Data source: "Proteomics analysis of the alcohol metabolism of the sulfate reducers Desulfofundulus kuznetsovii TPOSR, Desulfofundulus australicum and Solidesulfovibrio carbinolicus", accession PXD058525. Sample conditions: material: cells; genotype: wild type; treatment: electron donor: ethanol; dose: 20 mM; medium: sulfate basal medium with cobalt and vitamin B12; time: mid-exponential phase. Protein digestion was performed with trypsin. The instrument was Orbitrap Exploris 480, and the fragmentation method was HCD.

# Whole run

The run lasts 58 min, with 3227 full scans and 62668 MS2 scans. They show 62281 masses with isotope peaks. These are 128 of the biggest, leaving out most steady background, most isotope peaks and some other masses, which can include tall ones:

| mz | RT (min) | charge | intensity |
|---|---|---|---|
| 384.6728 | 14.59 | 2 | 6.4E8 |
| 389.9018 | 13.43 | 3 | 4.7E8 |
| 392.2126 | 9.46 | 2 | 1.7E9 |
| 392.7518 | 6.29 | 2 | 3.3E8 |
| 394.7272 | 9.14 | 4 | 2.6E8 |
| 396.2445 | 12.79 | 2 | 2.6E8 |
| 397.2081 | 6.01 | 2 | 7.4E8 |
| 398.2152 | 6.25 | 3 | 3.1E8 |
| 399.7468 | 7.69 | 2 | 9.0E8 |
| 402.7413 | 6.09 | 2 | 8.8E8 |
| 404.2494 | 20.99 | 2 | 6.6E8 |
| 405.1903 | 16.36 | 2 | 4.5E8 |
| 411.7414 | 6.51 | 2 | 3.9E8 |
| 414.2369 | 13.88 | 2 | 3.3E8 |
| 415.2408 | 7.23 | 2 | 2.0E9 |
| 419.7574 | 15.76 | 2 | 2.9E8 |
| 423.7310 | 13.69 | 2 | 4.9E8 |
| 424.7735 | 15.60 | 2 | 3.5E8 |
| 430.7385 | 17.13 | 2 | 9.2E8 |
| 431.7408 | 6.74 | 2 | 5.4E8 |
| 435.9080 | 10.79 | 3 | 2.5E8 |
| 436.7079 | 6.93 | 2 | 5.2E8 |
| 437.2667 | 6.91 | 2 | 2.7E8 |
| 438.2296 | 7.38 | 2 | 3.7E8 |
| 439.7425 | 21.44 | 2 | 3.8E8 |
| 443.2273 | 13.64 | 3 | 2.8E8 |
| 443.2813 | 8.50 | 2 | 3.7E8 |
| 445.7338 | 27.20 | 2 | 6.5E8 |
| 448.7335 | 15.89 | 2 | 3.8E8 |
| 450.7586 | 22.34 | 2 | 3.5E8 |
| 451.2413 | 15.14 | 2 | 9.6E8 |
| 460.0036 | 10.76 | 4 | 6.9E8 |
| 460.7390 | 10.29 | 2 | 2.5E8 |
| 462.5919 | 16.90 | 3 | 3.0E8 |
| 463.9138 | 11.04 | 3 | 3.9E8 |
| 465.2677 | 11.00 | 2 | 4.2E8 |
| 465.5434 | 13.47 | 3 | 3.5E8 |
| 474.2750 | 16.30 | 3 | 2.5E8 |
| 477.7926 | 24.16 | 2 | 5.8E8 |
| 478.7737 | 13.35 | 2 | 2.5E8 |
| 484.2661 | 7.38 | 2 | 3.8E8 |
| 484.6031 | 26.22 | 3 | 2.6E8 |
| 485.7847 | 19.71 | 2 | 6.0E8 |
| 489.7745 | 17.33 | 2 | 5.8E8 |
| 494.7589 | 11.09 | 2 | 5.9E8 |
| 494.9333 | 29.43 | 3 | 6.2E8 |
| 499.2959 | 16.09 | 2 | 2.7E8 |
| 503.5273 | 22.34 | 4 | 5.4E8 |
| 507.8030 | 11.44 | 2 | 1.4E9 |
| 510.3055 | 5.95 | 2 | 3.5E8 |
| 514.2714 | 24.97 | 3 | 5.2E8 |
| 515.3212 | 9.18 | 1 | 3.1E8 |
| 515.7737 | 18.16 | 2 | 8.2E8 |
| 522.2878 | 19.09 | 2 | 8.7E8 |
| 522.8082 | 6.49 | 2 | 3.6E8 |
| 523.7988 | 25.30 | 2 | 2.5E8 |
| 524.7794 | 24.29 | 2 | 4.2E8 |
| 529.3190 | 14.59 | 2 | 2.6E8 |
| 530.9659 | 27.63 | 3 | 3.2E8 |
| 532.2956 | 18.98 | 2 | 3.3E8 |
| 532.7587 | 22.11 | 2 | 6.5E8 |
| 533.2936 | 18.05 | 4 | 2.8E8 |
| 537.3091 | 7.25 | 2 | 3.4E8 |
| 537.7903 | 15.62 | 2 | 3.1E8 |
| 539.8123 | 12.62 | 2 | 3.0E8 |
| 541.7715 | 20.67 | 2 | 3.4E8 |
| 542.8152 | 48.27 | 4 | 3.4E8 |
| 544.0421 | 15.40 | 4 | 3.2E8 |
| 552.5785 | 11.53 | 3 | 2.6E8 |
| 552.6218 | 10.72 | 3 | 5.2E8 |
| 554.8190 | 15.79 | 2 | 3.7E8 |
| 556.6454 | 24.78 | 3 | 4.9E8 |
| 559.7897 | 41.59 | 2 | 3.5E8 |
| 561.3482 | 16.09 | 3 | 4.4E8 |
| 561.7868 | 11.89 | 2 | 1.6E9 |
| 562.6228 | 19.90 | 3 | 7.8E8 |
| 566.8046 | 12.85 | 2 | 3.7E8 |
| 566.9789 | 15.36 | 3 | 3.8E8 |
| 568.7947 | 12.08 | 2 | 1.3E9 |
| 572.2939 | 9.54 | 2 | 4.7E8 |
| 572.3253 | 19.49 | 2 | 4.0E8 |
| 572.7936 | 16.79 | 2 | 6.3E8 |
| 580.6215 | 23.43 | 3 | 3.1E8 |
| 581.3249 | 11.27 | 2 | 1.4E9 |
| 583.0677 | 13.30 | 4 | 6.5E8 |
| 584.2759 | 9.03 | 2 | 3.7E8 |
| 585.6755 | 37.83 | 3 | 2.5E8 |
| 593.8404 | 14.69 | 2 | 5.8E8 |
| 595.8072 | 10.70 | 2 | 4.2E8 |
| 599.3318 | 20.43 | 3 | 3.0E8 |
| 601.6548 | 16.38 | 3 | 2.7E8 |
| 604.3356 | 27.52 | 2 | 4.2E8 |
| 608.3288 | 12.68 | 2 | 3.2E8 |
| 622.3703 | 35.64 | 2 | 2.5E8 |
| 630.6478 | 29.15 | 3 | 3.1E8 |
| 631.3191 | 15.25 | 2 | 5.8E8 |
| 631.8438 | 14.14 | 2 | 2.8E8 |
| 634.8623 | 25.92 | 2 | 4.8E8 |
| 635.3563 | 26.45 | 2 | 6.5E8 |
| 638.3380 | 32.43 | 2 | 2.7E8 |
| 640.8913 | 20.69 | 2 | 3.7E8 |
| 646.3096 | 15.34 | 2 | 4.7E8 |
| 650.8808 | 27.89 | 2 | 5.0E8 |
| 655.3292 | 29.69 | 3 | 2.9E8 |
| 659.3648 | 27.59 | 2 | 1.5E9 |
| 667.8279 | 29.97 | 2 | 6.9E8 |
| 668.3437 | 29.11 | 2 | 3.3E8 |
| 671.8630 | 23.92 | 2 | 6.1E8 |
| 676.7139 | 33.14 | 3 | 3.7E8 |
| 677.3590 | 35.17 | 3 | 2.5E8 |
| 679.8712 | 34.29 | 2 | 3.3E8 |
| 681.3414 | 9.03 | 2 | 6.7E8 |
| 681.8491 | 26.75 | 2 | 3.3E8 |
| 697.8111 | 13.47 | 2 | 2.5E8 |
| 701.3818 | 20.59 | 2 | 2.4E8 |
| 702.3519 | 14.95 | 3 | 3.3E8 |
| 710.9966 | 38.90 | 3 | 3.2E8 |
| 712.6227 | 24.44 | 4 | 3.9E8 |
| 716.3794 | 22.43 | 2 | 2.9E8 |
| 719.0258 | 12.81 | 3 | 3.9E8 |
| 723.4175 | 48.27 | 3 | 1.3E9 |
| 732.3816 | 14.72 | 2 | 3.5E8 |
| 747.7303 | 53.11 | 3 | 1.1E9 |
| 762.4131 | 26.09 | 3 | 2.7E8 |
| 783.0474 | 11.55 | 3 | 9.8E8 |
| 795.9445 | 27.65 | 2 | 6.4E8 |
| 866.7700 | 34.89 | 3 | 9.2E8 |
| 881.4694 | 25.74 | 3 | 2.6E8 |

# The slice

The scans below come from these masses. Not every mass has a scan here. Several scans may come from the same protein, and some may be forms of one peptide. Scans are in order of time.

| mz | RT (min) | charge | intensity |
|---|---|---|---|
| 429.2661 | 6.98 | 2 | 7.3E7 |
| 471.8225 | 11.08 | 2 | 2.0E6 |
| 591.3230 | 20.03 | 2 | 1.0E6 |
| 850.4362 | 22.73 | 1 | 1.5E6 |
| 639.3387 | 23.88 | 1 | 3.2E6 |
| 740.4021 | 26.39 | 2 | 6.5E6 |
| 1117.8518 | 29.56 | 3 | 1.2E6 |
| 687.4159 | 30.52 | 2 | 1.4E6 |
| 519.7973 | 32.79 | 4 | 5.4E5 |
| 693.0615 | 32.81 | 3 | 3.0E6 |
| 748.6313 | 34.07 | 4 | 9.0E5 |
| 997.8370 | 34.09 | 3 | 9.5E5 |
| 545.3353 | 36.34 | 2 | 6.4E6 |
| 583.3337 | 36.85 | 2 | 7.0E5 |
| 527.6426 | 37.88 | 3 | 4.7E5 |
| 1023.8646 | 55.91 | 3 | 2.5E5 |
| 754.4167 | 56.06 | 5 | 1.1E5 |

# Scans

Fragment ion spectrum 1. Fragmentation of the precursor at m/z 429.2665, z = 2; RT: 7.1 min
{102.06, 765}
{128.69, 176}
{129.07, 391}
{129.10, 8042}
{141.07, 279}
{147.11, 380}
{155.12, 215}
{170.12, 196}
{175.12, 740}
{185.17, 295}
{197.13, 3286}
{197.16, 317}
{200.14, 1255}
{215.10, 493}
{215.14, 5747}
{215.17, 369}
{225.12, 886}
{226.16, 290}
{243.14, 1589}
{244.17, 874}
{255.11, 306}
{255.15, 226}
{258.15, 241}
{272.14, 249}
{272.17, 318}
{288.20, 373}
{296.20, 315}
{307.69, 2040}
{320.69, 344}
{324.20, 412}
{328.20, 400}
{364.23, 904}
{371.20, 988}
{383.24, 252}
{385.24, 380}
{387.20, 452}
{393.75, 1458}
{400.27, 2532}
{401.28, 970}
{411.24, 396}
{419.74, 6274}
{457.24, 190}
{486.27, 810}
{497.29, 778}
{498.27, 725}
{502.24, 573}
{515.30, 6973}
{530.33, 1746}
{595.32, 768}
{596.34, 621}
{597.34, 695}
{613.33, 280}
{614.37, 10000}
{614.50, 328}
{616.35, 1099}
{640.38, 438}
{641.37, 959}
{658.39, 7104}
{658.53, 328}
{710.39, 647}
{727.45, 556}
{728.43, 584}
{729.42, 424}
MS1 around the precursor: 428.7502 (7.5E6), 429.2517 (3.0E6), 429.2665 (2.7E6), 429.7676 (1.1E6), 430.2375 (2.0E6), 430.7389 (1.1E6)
Identified fragments: 102.06 [imm E]; 175.12 [y1+]; 200.14 [b2+]; 288.20 [y2+]; 320.69 [y5-H2O++]; 328.20 [b3+]; 385.24 [y6-NH3++]; 393.75 [y6++]; 401.28 [y3+]; 457.24 [b4+]; 530.33 [y4+]; 640.38 [y5-H2O+]; 641.37 [y5-NH3+]; 658.39 [y5+]
Candidate: AKQELIR
Confidence: high

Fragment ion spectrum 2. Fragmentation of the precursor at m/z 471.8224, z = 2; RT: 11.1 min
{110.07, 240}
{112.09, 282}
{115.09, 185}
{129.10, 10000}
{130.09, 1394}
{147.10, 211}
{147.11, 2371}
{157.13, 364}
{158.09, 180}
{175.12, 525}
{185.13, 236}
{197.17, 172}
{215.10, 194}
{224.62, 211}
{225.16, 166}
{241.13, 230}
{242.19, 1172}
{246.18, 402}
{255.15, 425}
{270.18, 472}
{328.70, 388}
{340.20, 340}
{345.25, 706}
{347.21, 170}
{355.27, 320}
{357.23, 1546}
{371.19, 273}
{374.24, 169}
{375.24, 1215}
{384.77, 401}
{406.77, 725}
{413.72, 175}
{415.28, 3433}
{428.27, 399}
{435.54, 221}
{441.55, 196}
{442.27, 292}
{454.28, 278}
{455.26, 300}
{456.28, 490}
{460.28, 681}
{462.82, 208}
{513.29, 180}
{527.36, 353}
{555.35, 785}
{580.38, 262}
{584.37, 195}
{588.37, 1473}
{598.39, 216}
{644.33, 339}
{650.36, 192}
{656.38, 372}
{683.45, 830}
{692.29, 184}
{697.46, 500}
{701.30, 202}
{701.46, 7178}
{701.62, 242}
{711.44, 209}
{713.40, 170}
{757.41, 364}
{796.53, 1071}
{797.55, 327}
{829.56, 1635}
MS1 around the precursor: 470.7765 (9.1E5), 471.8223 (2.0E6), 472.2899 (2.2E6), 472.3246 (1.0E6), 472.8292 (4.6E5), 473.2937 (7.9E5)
Identified fragments: 129.10 [y1-H2O+]; 130.09 [y1-NH3+]; 147.11 [y1+]; 225.16 [b2-NH3+]; 242.19 [b2+]; 246.18 [y2+]; 345.25 [y3+]; 355.27 [b3+]; 406.77 [y7-NH3++]; 415.28 [y7++]; 442.27 [y4-H2O+]; 456.28 [int(LKDV)]; 460.28 [y4+]; 462.82 [p-H2O++]; 580.38 [b5-H2O+]; 588.37 [y5+]; 598.39 [b5+]; 683.45 [y6-H2O+]; 697.46 [b6+]; 701.46 [y6+]; 796.53 [b7+]; 829.56 [y7+]
Candidate: IKLKDVVK
Confidence: very high

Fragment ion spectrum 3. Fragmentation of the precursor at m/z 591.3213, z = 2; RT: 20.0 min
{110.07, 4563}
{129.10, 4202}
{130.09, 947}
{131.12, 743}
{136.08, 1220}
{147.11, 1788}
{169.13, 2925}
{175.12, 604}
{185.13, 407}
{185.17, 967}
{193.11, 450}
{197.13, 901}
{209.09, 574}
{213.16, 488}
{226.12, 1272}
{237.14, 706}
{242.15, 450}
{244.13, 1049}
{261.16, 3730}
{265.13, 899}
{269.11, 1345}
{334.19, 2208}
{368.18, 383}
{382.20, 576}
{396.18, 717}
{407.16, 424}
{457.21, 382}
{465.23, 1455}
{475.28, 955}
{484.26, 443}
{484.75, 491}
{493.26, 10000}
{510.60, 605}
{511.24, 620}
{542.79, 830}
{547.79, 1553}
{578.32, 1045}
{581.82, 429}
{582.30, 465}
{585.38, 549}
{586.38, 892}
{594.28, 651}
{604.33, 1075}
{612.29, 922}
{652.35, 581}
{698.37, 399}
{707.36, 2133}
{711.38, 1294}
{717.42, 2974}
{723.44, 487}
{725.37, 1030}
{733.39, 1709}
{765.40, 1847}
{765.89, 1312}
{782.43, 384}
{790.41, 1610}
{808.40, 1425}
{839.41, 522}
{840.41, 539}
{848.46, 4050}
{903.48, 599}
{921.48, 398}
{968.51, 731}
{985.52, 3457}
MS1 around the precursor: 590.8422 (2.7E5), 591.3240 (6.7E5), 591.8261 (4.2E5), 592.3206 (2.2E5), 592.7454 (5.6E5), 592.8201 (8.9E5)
Identified fragments: 110.07 [imm H]; 129.10 [y1-H2O+]; 130.09 [y1-NH3+]; 147.11 [y1+]; 169.13 [a2+]; 197.13 [b2+]; 237.14 [int(VH)]; 244.13 [y2-NH3+]; 261.16 [y2+]; 269.11 [int(HM)]; 334.19 [b3+]; 368.18 [int(VHM)]; 382.20 [int(HMI)]; 465.23 [b4+]; 475.28 [y4+]; 484.26 [y8-H2O++]; 484.75 [y8-NH3++]; 493.26 [y8++]; 511.24 [int(HMIE)]; 542.79 [y9++]; 578.32 [b5+]; 604.33 [y5+]; 707.36 [b6+]; 717.42 [y6+]; 790.41 [b7-H2O+]; 808.40 [b7+]; 848.46 [y7+]; 903.48 [b8-H2O+]; 921.48 [b8+]; 985.52 [y8+]
Candidate: PVHMIETINK
Confidence: high

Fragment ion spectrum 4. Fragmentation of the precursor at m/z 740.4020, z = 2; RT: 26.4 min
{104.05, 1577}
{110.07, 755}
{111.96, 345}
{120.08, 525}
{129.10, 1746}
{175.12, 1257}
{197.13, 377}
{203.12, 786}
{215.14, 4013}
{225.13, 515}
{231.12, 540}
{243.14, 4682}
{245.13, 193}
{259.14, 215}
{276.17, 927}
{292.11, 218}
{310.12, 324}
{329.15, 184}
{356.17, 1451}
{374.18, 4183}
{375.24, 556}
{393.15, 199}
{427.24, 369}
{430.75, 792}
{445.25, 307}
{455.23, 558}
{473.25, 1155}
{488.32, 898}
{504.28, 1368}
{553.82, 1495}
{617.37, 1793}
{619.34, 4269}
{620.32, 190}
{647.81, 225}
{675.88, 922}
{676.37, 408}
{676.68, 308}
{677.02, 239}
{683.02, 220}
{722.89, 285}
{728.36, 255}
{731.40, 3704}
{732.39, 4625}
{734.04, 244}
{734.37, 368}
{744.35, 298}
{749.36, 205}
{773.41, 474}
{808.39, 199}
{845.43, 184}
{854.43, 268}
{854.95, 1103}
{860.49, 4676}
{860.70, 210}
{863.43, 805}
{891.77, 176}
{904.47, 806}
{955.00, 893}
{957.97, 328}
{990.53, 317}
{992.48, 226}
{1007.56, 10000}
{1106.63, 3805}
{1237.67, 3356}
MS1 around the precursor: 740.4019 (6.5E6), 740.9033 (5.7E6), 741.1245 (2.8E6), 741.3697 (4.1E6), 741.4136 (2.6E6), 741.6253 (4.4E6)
Identified fragments: 104.05 [imm M]; 120.08 [imm F]; 175.12 [y1+]; 203.12 [int(MV-CO)]; 215.14 [a2+]; 225.13 [b2-H2O+]; 231.12 [int(MV)]; 243.14 [b2+]; 245.13 [int(IM)]; 259.14 [y2-NH3+]; 276.17 [y2+]; 356.17 [b3-H2O+]; 374.18 [b3+]; 375.24 [y3+]; 430.75 [y7++]; 445.25 [a4+]; 455.23 [b4-H2O+]; 473.25 [b4+]; 488.32 [y4+]; 504.28 [y8++]; 553.82 [y9++]; 617.37 [y5+]; 619.34 [y10++]; 675.88 [y11++]; 731.40 [p-H2O++]; 732.39 [y6+]; 845.43 [b7-H2O+]; 860.49 [y7+]; 990.53 [y8-NH3+]; 992.48 [b8+]; 1007.56 [y8+]; 1106.63 [y9+]; 1237.67 [y10+]
Candidate: EIMVFKDEIVTR
Confidence: very high

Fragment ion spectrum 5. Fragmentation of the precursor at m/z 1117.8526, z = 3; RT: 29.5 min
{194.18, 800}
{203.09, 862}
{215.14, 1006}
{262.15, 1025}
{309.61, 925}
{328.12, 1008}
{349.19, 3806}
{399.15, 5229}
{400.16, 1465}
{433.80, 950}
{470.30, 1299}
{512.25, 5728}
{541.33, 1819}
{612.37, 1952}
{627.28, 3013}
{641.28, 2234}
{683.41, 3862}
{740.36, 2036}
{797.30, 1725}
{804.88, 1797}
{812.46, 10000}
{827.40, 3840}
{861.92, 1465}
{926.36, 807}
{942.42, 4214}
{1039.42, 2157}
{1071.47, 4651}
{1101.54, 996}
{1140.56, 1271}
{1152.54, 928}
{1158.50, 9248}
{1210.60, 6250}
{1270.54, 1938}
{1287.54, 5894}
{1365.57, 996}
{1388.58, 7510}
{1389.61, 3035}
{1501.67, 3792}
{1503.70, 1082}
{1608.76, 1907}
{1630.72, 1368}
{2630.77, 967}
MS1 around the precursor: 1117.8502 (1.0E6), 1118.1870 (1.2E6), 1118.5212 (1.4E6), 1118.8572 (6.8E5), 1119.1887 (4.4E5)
Identified fragments: 215.14 [int(LT)]; 262.15 [y2+]; 328.12 [int(PDD)]; 349.19 [y3+]; 399.15 [int(PDDA)]; 470.30 [b4+]; 512.25 [y4+]; 541.33 [b5+]; 612.37 [b6+]; 627.28 [y5+]; 641.28 [int(PDADLE)]; 683.41 [b7+]; 740.36 [y6+]; 804.88 [b16++]; 812.46 [b8+]; 827.40 [y7+]; 942.42 [y8+]; 1071.47 [y9+]; 1158.50 [y10+]; 1210.60 [b12+]; 1270.54 [y23++]; 1287.54 [y11+]; 1388.58 [y12+]; 1501.67 [y13+]; 1608.76 [b16+]; 1630.72 [y14+]
Candidate: KIEVAAAEPDDAPDADLELTESEDSLDYSSR
Confidence: very high

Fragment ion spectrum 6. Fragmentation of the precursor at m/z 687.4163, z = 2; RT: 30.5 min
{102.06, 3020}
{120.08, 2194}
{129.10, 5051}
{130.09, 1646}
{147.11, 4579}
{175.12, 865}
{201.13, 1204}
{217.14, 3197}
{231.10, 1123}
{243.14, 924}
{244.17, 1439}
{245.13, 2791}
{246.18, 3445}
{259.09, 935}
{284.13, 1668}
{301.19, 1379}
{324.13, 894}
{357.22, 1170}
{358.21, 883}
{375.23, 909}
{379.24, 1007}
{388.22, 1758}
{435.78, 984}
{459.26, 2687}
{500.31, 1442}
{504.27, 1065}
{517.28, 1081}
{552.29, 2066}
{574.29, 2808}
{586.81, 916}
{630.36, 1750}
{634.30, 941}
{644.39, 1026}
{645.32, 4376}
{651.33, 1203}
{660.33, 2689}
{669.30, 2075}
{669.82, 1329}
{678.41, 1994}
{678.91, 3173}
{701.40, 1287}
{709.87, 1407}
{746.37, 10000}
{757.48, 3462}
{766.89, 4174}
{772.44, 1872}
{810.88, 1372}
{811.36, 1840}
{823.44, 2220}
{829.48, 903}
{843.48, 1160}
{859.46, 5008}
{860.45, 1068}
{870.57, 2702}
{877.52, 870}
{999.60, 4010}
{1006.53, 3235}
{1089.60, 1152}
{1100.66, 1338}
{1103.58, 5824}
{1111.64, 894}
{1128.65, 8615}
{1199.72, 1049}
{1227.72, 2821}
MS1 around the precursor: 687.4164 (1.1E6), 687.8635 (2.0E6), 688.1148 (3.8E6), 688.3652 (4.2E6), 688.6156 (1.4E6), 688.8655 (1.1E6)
Identified fragments: 102.06 [imm E]; 120.08 [imm F]; 129.10 [y1-H2O+]; 130.09 [y1-NH3+]; 147.11 [y1+]; 246.18 [y2+]; 357.22 [y3-H2O+]; 375.23 [y3+]; 379.24 [b6++]; 435.78 [b7++]; 500.31 [b8++]; 504.27 [y4+]; 644.39 [b5+]; 678.41 [p-H2O++]; 678.91 [p-NH3++]; 757.48 [b6+]; 870.57 [b7+]; 877.52 [y7+]; 999.60 [b8+]; 1100.66 [a9+]; 1128.65 [b9+]; 1199.72 [a10+]; 1227.72 [b10+]
Candidate: QRVIFLLEEVK
Confidence: very high
Apparently also in the isolation window: AKKELSTAMETEVNLPFITADASGPK (4+), giving 244.17 [y2+]; 301.19 [y3+]; 388.22 [y4+]; 459.26 [y5+]; 574.29 [y6+]; 645.32 [y7+]; 746.37 [y8+]; 829.48 [b8+]; 859.46 [y9+]; 1006.53 [y10+]; 1103.58 [y11+]

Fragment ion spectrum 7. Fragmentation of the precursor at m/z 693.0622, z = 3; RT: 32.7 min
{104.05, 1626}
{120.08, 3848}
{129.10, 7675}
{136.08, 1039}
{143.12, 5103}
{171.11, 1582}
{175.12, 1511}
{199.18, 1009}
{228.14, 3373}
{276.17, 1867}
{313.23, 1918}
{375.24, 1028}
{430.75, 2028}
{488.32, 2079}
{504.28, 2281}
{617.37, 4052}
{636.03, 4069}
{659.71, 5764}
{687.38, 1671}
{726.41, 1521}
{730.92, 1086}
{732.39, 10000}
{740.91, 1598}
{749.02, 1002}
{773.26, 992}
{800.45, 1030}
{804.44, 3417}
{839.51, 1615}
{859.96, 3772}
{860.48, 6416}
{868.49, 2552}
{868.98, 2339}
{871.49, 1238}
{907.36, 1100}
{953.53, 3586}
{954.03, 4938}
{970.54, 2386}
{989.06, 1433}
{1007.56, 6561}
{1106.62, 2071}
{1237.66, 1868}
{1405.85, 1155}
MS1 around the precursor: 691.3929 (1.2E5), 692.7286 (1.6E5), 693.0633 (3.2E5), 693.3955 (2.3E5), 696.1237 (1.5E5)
Identified fragments: 104.05 [imm M]; 120.08 [imm F]; 143.12 [a2+]; 171.11 [b2+]; 175.12 [y1+]; 228.14 [b3+]; 276.17 [y2+]; 375.24 [y3+]; 430.75 [y7++]; 488.32 [y4+]; 504.28 [y8++]; 617.37 [y5+]; 636.03 [y16+++]; 659.71 [y17+++]; 726.41 [b7+]; 732.39 [y6+]; 804.44 [y13++]; 839.51 [b8+]; 859.96 [y14-NH3++]; 860.48 [y7+]; 868.49 [y14++]; 953.53 [y16++]; 954.03 [y16++ 13C]; 970.54 [b9+]; 989.06 [y17++]; 1007.56 [y8+]; 1106.62 [y9+]; 1237.66 [y10+]
Candidate: VAGIQKEIMVFKDEIVTR with an M+1 precursor
Confidence: very high

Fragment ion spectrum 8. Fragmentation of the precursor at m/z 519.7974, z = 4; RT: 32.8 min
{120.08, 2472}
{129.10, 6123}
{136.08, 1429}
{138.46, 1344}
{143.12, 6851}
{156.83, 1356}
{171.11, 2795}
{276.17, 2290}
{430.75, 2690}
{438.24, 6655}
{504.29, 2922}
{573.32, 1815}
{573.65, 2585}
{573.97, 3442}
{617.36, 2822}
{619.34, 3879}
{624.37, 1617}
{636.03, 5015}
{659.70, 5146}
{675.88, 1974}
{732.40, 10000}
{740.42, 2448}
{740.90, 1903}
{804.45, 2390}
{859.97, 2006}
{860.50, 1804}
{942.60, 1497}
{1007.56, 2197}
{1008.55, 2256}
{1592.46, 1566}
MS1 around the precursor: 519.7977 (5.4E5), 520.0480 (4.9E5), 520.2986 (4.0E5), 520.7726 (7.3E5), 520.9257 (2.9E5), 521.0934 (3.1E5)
Compared with scan 4, the neutral mass is about 596.37 Da heavier. Shared peaks include scan 4's y2+, y6+, y7+, y7++, y8+, y8++, y10++ and y11++.
Identified fragments: 120.08 [imm F]; 143.12 [a2+]; 171.11 [b2+]; 276.17 [y2+]; 430.75 [y7++]; 504.29 [y8++]; 619.34 [y10++]; 636.03 [y16+++]; 659.70 [y17+++]; 675.88 [y11++]; 732.40 [y6+]; 804.45 [y13++]; 859.97 [y14-NH3++]; 860.50 [y7+]; 1007.56 [y8+]
Candidate: VAGIQKEIMVFKDEIVTR
Confidence: very high

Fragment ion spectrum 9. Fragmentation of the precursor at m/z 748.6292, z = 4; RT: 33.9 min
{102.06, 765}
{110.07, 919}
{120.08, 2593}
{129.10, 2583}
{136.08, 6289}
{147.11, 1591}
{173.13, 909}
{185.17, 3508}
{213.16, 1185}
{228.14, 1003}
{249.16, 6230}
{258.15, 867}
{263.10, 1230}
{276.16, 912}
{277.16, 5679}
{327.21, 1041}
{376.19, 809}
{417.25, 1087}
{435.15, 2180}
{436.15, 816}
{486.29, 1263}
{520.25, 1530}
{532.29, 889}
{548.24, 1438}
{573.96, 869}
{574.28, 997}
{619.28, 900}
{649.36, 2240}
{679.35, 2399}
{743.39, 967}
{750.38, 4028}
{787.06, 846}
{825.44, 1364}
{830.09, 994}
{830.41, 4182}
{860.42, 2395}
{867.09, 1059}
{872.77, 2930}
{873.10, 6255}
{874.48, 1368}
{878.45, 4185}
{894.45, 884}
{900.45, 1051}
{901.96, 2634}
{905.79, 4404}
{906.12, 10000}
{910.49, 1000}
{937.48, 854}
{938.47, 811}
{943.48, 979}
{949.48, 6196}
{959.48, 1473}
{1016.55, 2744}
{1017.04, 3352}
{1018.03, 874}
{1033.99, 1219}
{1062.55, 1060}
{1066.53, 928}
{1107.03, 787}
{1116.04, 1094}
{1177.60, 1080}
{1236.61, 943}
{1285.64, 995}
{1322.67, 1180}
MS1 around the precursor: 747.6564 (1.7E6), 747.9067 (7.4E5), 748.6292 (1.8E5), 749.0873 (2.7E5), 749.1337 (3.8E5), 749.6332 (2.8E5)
Identified fragments: 102.06 [imm E]; 129.10 [y1-H2O+]; 136.08 [imm Y]; 147.11 [y1+]; 249.16 [a2+]; 258.15 [y2-H2O+]; 276.16 [y2+]; 277.16 [b2+]; 486.29 [y4+]; 573.96 [y14+++]; 649.36 [y5+]; 787.06 [y20+++]; 860.42 [y14++]; 872.77 [y22+++]; 873.10 [y22+++ 13C]; 905.79 [y23+++]; 906.12 [b23+++]; 943.48 [y24+++]; 959.48 [y16++]
Candidate: YLVQELGRDPTPEEIAERMDYPLEK
Confidence: high

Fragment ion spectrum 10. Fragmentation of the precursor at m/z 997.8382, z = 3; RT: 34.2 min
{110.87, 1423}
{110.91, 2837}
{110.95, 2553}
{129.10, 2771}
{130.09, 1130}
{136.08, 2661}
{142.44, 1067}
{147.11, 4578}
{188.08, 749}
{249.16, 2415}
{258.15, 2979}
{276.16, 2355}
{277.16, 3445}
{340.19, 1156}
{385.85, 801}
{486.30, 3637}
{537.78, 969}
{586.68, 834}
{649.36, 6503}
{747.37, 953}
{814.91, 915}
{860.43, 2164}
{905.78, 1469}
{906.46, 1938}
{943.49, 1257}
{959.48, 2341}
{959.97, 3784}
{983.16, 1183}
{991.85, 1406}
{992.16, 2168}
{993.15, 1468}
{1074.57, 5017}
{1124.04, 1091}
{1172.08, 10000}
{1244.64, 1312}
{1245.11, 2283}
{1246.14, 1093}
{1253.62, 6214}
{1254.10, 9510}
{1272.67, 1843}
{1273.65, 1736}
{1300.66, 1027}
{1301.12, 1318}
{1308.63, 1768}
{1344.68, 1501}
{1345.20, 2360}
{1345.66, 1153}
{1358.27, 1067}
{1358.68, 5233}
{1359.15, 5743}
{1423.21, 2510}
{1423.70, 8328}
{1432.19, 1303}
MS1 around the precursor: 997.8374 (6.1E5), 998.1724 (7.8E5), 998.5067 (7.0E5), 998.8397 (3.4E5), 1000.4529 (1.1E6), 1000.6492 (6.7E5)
Same neutral mass as scan 9, in a different charge state and at about the same time. The peaks in common include scan 9's b2+, y1+, y2+, y4+, y5+, y14++, y16++ and y24+++.
Identified fragments: 129.10 [y1-H2O+]; 130.09 [y1-NH3+]; 136.08 [imm Y]; 147.11 [y1+]; 249.16 [a2+]; 258.15 [y2-H2O+]; 276.16 [y2+]; 277.16 [b2+]; 340.19 [int(PLE)]; 486.30 [y4+]; 537.78 [b9++]; 649.36 [y5+]; 747.37 [y12++]; 860.43 [y14++]; 906.46 [b16++]; 943.49 [y24+++]; 959.48 [y16++]; 991.85 [p-H2O+++]; 992.16 [p-NH3+++]; 1074.57 [b9+]; 1172.08 [b20++]; 1245.11 [b21-NH3++]; 1253.62 [b21++]; 1272.67 [b11+]; 1308.63 [y22++]; 1358.68 [b23++]; 1423.21 [b24++]
Candidate: YLVQELGRDPTPEEIAERMDYPLEK
Confidence: high

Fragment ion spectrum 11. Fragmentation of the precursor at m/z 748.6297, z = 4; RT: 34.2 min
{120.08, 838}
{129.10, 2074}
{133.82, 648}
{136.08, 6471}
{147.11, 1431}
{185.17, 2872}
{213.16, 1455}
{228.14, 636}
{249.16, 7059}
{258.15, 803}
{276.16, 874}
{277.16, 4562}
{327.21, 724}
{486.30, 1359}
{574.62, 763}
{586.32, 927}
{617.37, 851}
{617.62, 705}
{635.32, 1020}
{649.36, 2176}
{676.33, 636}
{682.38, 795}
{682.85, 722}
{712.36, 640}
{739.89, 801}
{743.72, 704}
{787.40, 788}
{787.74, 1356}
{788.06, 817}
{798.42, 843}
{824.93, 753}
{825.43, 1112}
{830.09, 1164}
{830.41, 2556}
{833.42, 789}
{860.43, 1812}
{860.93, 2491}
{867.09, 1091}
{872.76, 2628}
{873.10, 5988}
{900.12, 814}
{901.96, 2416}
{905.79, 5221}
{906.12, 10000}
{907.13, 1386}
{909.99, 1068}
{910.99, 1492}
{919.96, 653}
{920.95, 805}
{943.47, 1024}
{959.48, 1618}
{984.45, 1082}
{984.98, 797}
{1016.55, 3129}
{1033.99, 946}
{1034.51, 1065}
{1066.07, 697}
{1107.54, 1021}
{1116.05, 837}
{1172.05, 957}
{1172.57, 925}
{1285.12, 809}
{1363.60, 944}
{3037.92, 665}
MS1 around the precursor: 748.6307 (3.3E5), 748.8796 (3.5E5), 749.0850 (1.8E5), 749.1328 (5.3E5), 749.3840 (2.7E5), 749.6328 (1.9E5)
Same precursor as scan 9 and at about the same time. Shared peaks include that scan's y2+, y4+, y5+, y14++, y16++, y22+++, y23+++ and y24+++.
Identified fragments: 129.10 [y1-H2O+]; 136.08 [imm Y]; 147.11 [y1+]; 185.17 [int(LV-CO)]; 213.16 [int(LV)]; 228.14 [int(VQ)]; 249.16 [a2+]; 258.15 [y2-H2O+]; 276.16 [y2+]; 277.16 [b2+]; 486.30 [y4+]; 586.32 [b10++]; 649.36 [y5+]; 682.85 [y11++]; 830.09 [y21+++]; 830.41 [y21+++ 13C]; 860.43 [y14++]; 860.93 [y14++ 13C]; 872.76 [y22+++]; 873.10 [y22+++ 13C]; 905.79 [y23+++]; 906.12 [b23+++]; 943.47 [y24+++]; 959.48 [y16++]; 1034.51 [y8-NH3+]; 1172.05 [b20++]
Candidate: YLVQELGRDPTPEEIAERMDYPLEK
Confidence: very high

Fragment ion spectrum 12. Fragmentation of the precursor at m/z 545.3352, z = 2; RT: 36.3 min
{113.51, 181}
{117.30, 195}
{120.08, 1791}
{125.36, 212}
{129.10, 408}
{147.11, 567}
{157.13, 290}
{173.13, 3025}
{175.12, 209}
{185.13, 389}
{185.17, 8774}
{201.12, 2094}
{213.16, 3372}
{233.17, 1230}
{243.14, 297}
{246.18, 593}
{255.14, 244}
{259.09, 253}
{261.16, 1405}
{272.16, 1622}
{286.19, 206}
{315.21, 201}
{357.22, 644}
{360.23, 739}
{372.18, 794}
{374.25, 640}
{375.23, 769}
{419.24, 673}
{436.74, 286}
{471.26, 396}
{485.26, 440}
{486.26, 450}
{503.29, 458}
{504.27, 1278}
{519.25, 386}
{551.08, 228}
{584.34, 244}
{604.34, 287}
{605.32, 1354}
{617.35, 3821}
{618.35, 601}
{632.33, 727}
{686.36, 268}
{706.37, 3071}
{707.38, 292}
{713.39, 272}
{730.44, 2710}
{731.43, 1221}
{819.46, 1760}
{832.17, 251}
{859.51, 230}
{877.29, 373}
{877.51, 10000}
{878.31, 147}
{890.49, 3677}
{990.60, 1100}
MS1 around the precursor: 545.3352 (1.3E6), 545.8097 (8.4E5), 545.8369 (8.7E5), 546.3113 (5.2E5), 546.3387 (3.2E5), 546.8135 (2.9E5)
Relative to scan 6, the neutral mass is about 284.16 Da lighter. The peaks in common include that scan's y1+, y2+, y3+, y4+ and y7+. Shifted by that mass: that scan's b5+ to 360.23 (b3+ here).
Identified fragments: 120.08 [imm F]; 129.10 [y1-H2O+]; 147.11 [y1+]; 185.17 [a2+]; 213.16 [b2+]; 233.17 [int(IF-CO)]; 243.14 [int(LE)]; 246.18 [y2+]; 259.09 [int(EE)]; 261.16 [int(IF)]; 357.22 [y3-H2O+]; 360.23 [b3+]; 372.18 [int(LEE)]; 374.25 [int(IFL)]; 375.23 [y3+]; 485.26 [int(LLEE)]; 486.26 [y4-H2O+]; 503.29 [int(FLLE)]; 504.27 [y4+]; 617.35 [y5+]; 730.44 [y6+]; 859.51 [y7-H2O+]; 877.51 [y7+]; 990.60 [y8+]
Candidate: VIFLLEEVK
Confidence: very high
Apparently also in the isolation window: SLALTWFPR (2+), giving 175.12 [y1+]; 201.12 [b2+]; 272.16 [b3+]; 419.24 [y3+]; 706.37 [y5+]; 819.46 [y6+]; 890.49 [y7+]

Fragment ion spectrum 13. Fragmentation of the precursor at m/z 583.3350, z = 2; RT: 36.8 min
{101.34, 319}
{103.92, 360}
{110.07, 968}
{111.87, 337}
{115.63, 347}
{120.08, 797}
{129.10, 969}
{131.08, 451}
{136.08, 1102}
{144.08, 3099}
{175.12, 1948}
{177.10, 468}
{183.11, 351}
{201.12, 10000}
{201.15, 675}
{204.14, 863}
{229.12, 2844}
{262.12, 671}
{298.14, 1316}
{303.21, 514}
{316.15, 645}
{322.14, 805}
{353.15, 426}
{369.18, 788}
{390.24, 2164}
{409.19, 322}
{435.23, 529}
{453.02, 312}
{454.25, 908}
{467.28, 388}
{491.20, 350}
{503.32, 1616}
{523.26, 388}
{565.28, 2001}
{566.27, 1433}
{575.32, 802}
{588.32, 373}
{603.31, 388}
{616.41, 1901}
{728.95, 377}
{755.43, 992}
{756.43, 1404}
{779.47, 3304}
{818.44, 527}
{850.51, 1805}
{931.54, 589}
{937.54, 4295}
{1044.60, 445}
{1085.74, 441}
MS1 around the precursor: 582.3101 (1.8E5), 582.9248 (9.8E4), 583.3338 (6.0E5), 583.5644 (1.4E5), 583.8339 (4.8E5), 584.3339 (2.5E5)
Identified fragments: 129.10 [y1-H2O+]; 136.08 [imm Y]; 201.12 [a2+]; 204.14 [y2+]; 229.12 [b2+]; 298.14 [b3-H2O+]; 303.21 [y3+]; 316.15 [b3+]; 322.14 [int(SAY)]; 369.18 [b4-H2O+]; 390.24 [y4+]; 435.23 [int(LSAY)]; 503.32 [y5+]; 616.41 [y6+]; 779.47 [y7+]; 850.51 [y8+]; 937.54 [y9+]
Candidate: DLSAYILSVGK
Confidence: high

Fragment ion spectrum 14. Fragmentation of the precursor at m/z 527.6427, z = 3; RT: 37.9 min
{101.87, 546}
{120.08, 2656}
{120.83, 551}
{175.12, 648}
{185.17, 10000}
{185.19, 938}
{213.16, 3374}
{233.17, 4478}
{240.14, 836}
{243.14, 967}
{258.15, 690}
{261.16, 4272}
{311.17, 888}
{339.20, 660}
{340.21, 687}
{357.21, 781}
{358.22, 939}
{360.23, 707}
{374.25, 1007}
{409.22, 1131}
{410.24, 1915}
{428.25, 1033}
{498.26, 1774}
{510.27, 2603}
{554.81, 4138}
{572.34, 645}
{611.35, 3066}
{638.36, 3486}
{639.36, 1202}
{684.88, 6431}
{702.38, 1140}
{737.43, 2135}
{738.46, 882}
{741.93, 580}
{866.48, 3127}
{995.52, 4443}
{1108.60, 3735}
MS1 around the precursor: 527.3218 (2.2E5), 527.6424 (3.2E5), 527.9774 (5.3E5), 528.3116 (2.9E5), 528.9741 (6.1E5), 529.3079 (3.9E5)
Compared with scan 12, this peptide measures about 491.25 Da heavier. Shared peaks include scan 12's b2+ and b3+. Moved by the same mass: that scan's y1+ to 638.36 (y5+ here), y2+ to 737.43 (y6+ here), y3+ to 866.48 (y7+ here), y4+ to 995.52 (y8+ here), y5+ to 1108.60 (y9+ here).
Identified fragments: 120.08 [imm F]; 175.12 [y1+]; 185.17 [a2+]; 213.16 [b2+]; 233.17 [int(IF-CO)]; 243.14 [int(LE)]; 261.16 [int(IF)]; 311.17 [y5-NH3++]; 339.20 [int(EVK-H2O)]; 357.21 [int(EVK)]; 360.23 [b3+]; 374.25 [int(IFL)]; 409.22 [y3+]; 498.26 [y8++]; 510.27 [y4+]; 554.81 [y9++]; 611.35 [y10++]; 638.36 [y5+]; 684.88 [y11++]; 737.43 [y6+]; 866.48 [y7+]; 995.52 [y8+]; 1108.60 [y9+]
Candidate: VIFLLEEVKTSFR
Confidence: very high

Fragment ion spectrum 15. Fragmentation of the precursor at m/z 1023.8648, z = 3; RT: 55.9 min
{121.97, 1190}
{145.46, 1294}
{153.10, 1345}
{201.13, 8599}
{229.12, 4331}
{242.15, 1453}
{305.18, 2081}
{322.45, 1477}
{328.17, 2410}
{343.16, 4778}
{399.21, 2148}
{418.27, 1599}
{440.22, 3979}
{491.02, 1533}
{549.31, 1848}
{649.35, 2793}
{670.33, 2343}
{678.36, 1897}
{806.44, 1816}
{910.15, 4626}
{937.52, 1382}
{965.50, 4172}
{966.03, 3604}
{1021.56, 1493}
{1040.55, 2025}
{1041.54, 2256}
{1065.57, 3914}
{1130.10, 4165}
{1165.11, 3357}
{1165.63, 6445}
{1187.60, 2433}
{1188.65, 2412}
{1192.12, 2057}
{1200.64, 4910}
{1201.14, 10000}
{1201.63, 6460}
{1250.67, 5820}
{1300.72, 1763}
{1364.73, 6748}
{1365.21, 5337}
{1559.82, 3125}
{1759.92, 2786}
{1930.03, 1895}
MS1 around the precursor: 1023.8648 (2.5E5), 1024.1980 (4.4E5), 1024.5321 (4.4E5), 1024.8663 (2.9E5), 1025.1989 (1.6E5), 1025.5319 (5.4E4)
Identified fragments: 201.13 [a2+]; 229.12 [b2+]; 305.18 [y3+]; 328.17 [int(PMV)]; 343.16 [b3+]; 418.27 [y4+]; 440.22 [b4+]; 549.31 [y5+]; 670.33 [b6+]; 678.36 [y6+]; 806.44 [y7+]; 1021.56 [y18++]; 1040.55 [y9+]; 1165.11 [y21++]; 1187.60 [y10+]; 1192.12 [y22-NH3++]; 1200.64 [y22++]; 1201.14 [y22++ 13C]
Candidate: DINPMVAAESLGLTVEELFSFKEMLSAK
Confidence: high

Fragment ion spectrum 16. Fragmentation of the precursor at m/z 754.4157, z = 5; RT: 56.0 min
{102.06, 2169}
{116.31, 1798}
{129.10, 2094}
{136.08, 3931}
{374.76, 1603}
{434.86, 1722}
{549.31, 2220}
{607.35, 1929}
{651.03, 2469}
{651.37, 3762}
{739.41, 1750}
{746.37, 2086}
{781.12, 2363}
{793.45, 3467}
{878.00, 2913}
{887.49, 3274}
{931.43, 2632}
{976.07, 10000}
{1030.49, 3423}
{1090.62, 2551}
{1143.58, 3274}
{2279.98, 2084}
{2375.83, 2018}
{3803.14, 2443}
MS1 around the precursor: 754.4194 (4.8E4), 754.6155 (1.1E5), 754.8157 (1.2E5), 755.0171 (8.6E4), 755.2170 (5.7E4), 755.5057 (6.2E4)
Identified fragments: 102.06 [imm E]; 136.08 [imm Y]; 549.31 [y10-NH3++]; 607.35 [y11++]; 651.03 [y18+++]; 651.37 [y18+++ 13C]; 878.00 [y16++]; 887.49 [y8+]; 931.43 [b8+]; 1030.49 [b9+]; 1143.58 [b10+]
Candidate: KIENGEMEVLYALVEVPVAVEELVQVGEDLKIGR
Confidence: low

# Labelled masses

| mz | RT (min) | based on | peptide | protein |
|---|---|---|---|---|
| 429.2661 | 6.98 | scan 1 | AKQELIR | sigA |
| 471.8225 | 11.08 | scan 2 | IKLKDVVK | sigA |
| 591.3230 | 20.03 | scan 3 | PVHMIETINK | sigA |
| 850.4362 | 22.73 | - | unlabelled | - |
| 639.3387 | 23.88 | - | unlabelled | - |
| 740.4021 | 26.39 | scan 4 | EIMVFKDEIVTR | sigA |
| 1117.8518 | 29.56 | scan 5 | KIEVAAAEPDDAPDADLELTESEDSLDYSSR | sigA |
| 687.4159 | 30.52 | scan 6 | QRVIFLLEEVK | sigA |
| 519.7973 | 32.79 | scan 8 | VAGIQKEIMVFKDEIVTR | sigA |
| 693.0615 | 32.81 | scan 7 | VAGIQKEIMVFKDEIVTR with an M+1 precursor | sigA |
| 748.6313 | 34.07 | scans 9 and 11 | YLVQELGRDPTPEEIAERMDYPLEK | sigA |
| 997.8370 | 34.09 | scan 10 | YLVQELGRDPTPEEIAERMDYPLEK | sigA |
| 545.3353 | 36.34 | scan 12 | VIFLLEEVK | sigA |
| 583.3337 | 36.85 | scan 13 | DLSAYILSVGK | sigA |
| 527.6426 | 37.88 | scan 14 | VIFLLEEVKTSFR | sigA |
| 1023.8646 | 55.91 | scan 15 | DINPMVAAESLGLTVEELFSFKEMLSAK | sigA |
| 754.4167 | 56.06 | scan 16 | KIENGEMEVLYALVEVPVAVEELVQVGEDLKIGR (uncertain) | sigA, if the peptide is right |

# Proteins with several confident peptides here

- Scans 1, 2, 3, 4, 5, 6, 7, 8, 9, 10, 11, 12, 13, 14 and 15: 12 peptides of RNA polymerase sigma factor SigA (sigA, A0A4P6I173, Solidesulfovibrio carbinolicus). These scans cover residues 65-95, 158-165, 181-195, 214-231, 262-272, 288-315, 350-356, 428-437 and 444-468 of its 588 residues. Scan 16 may belong here too.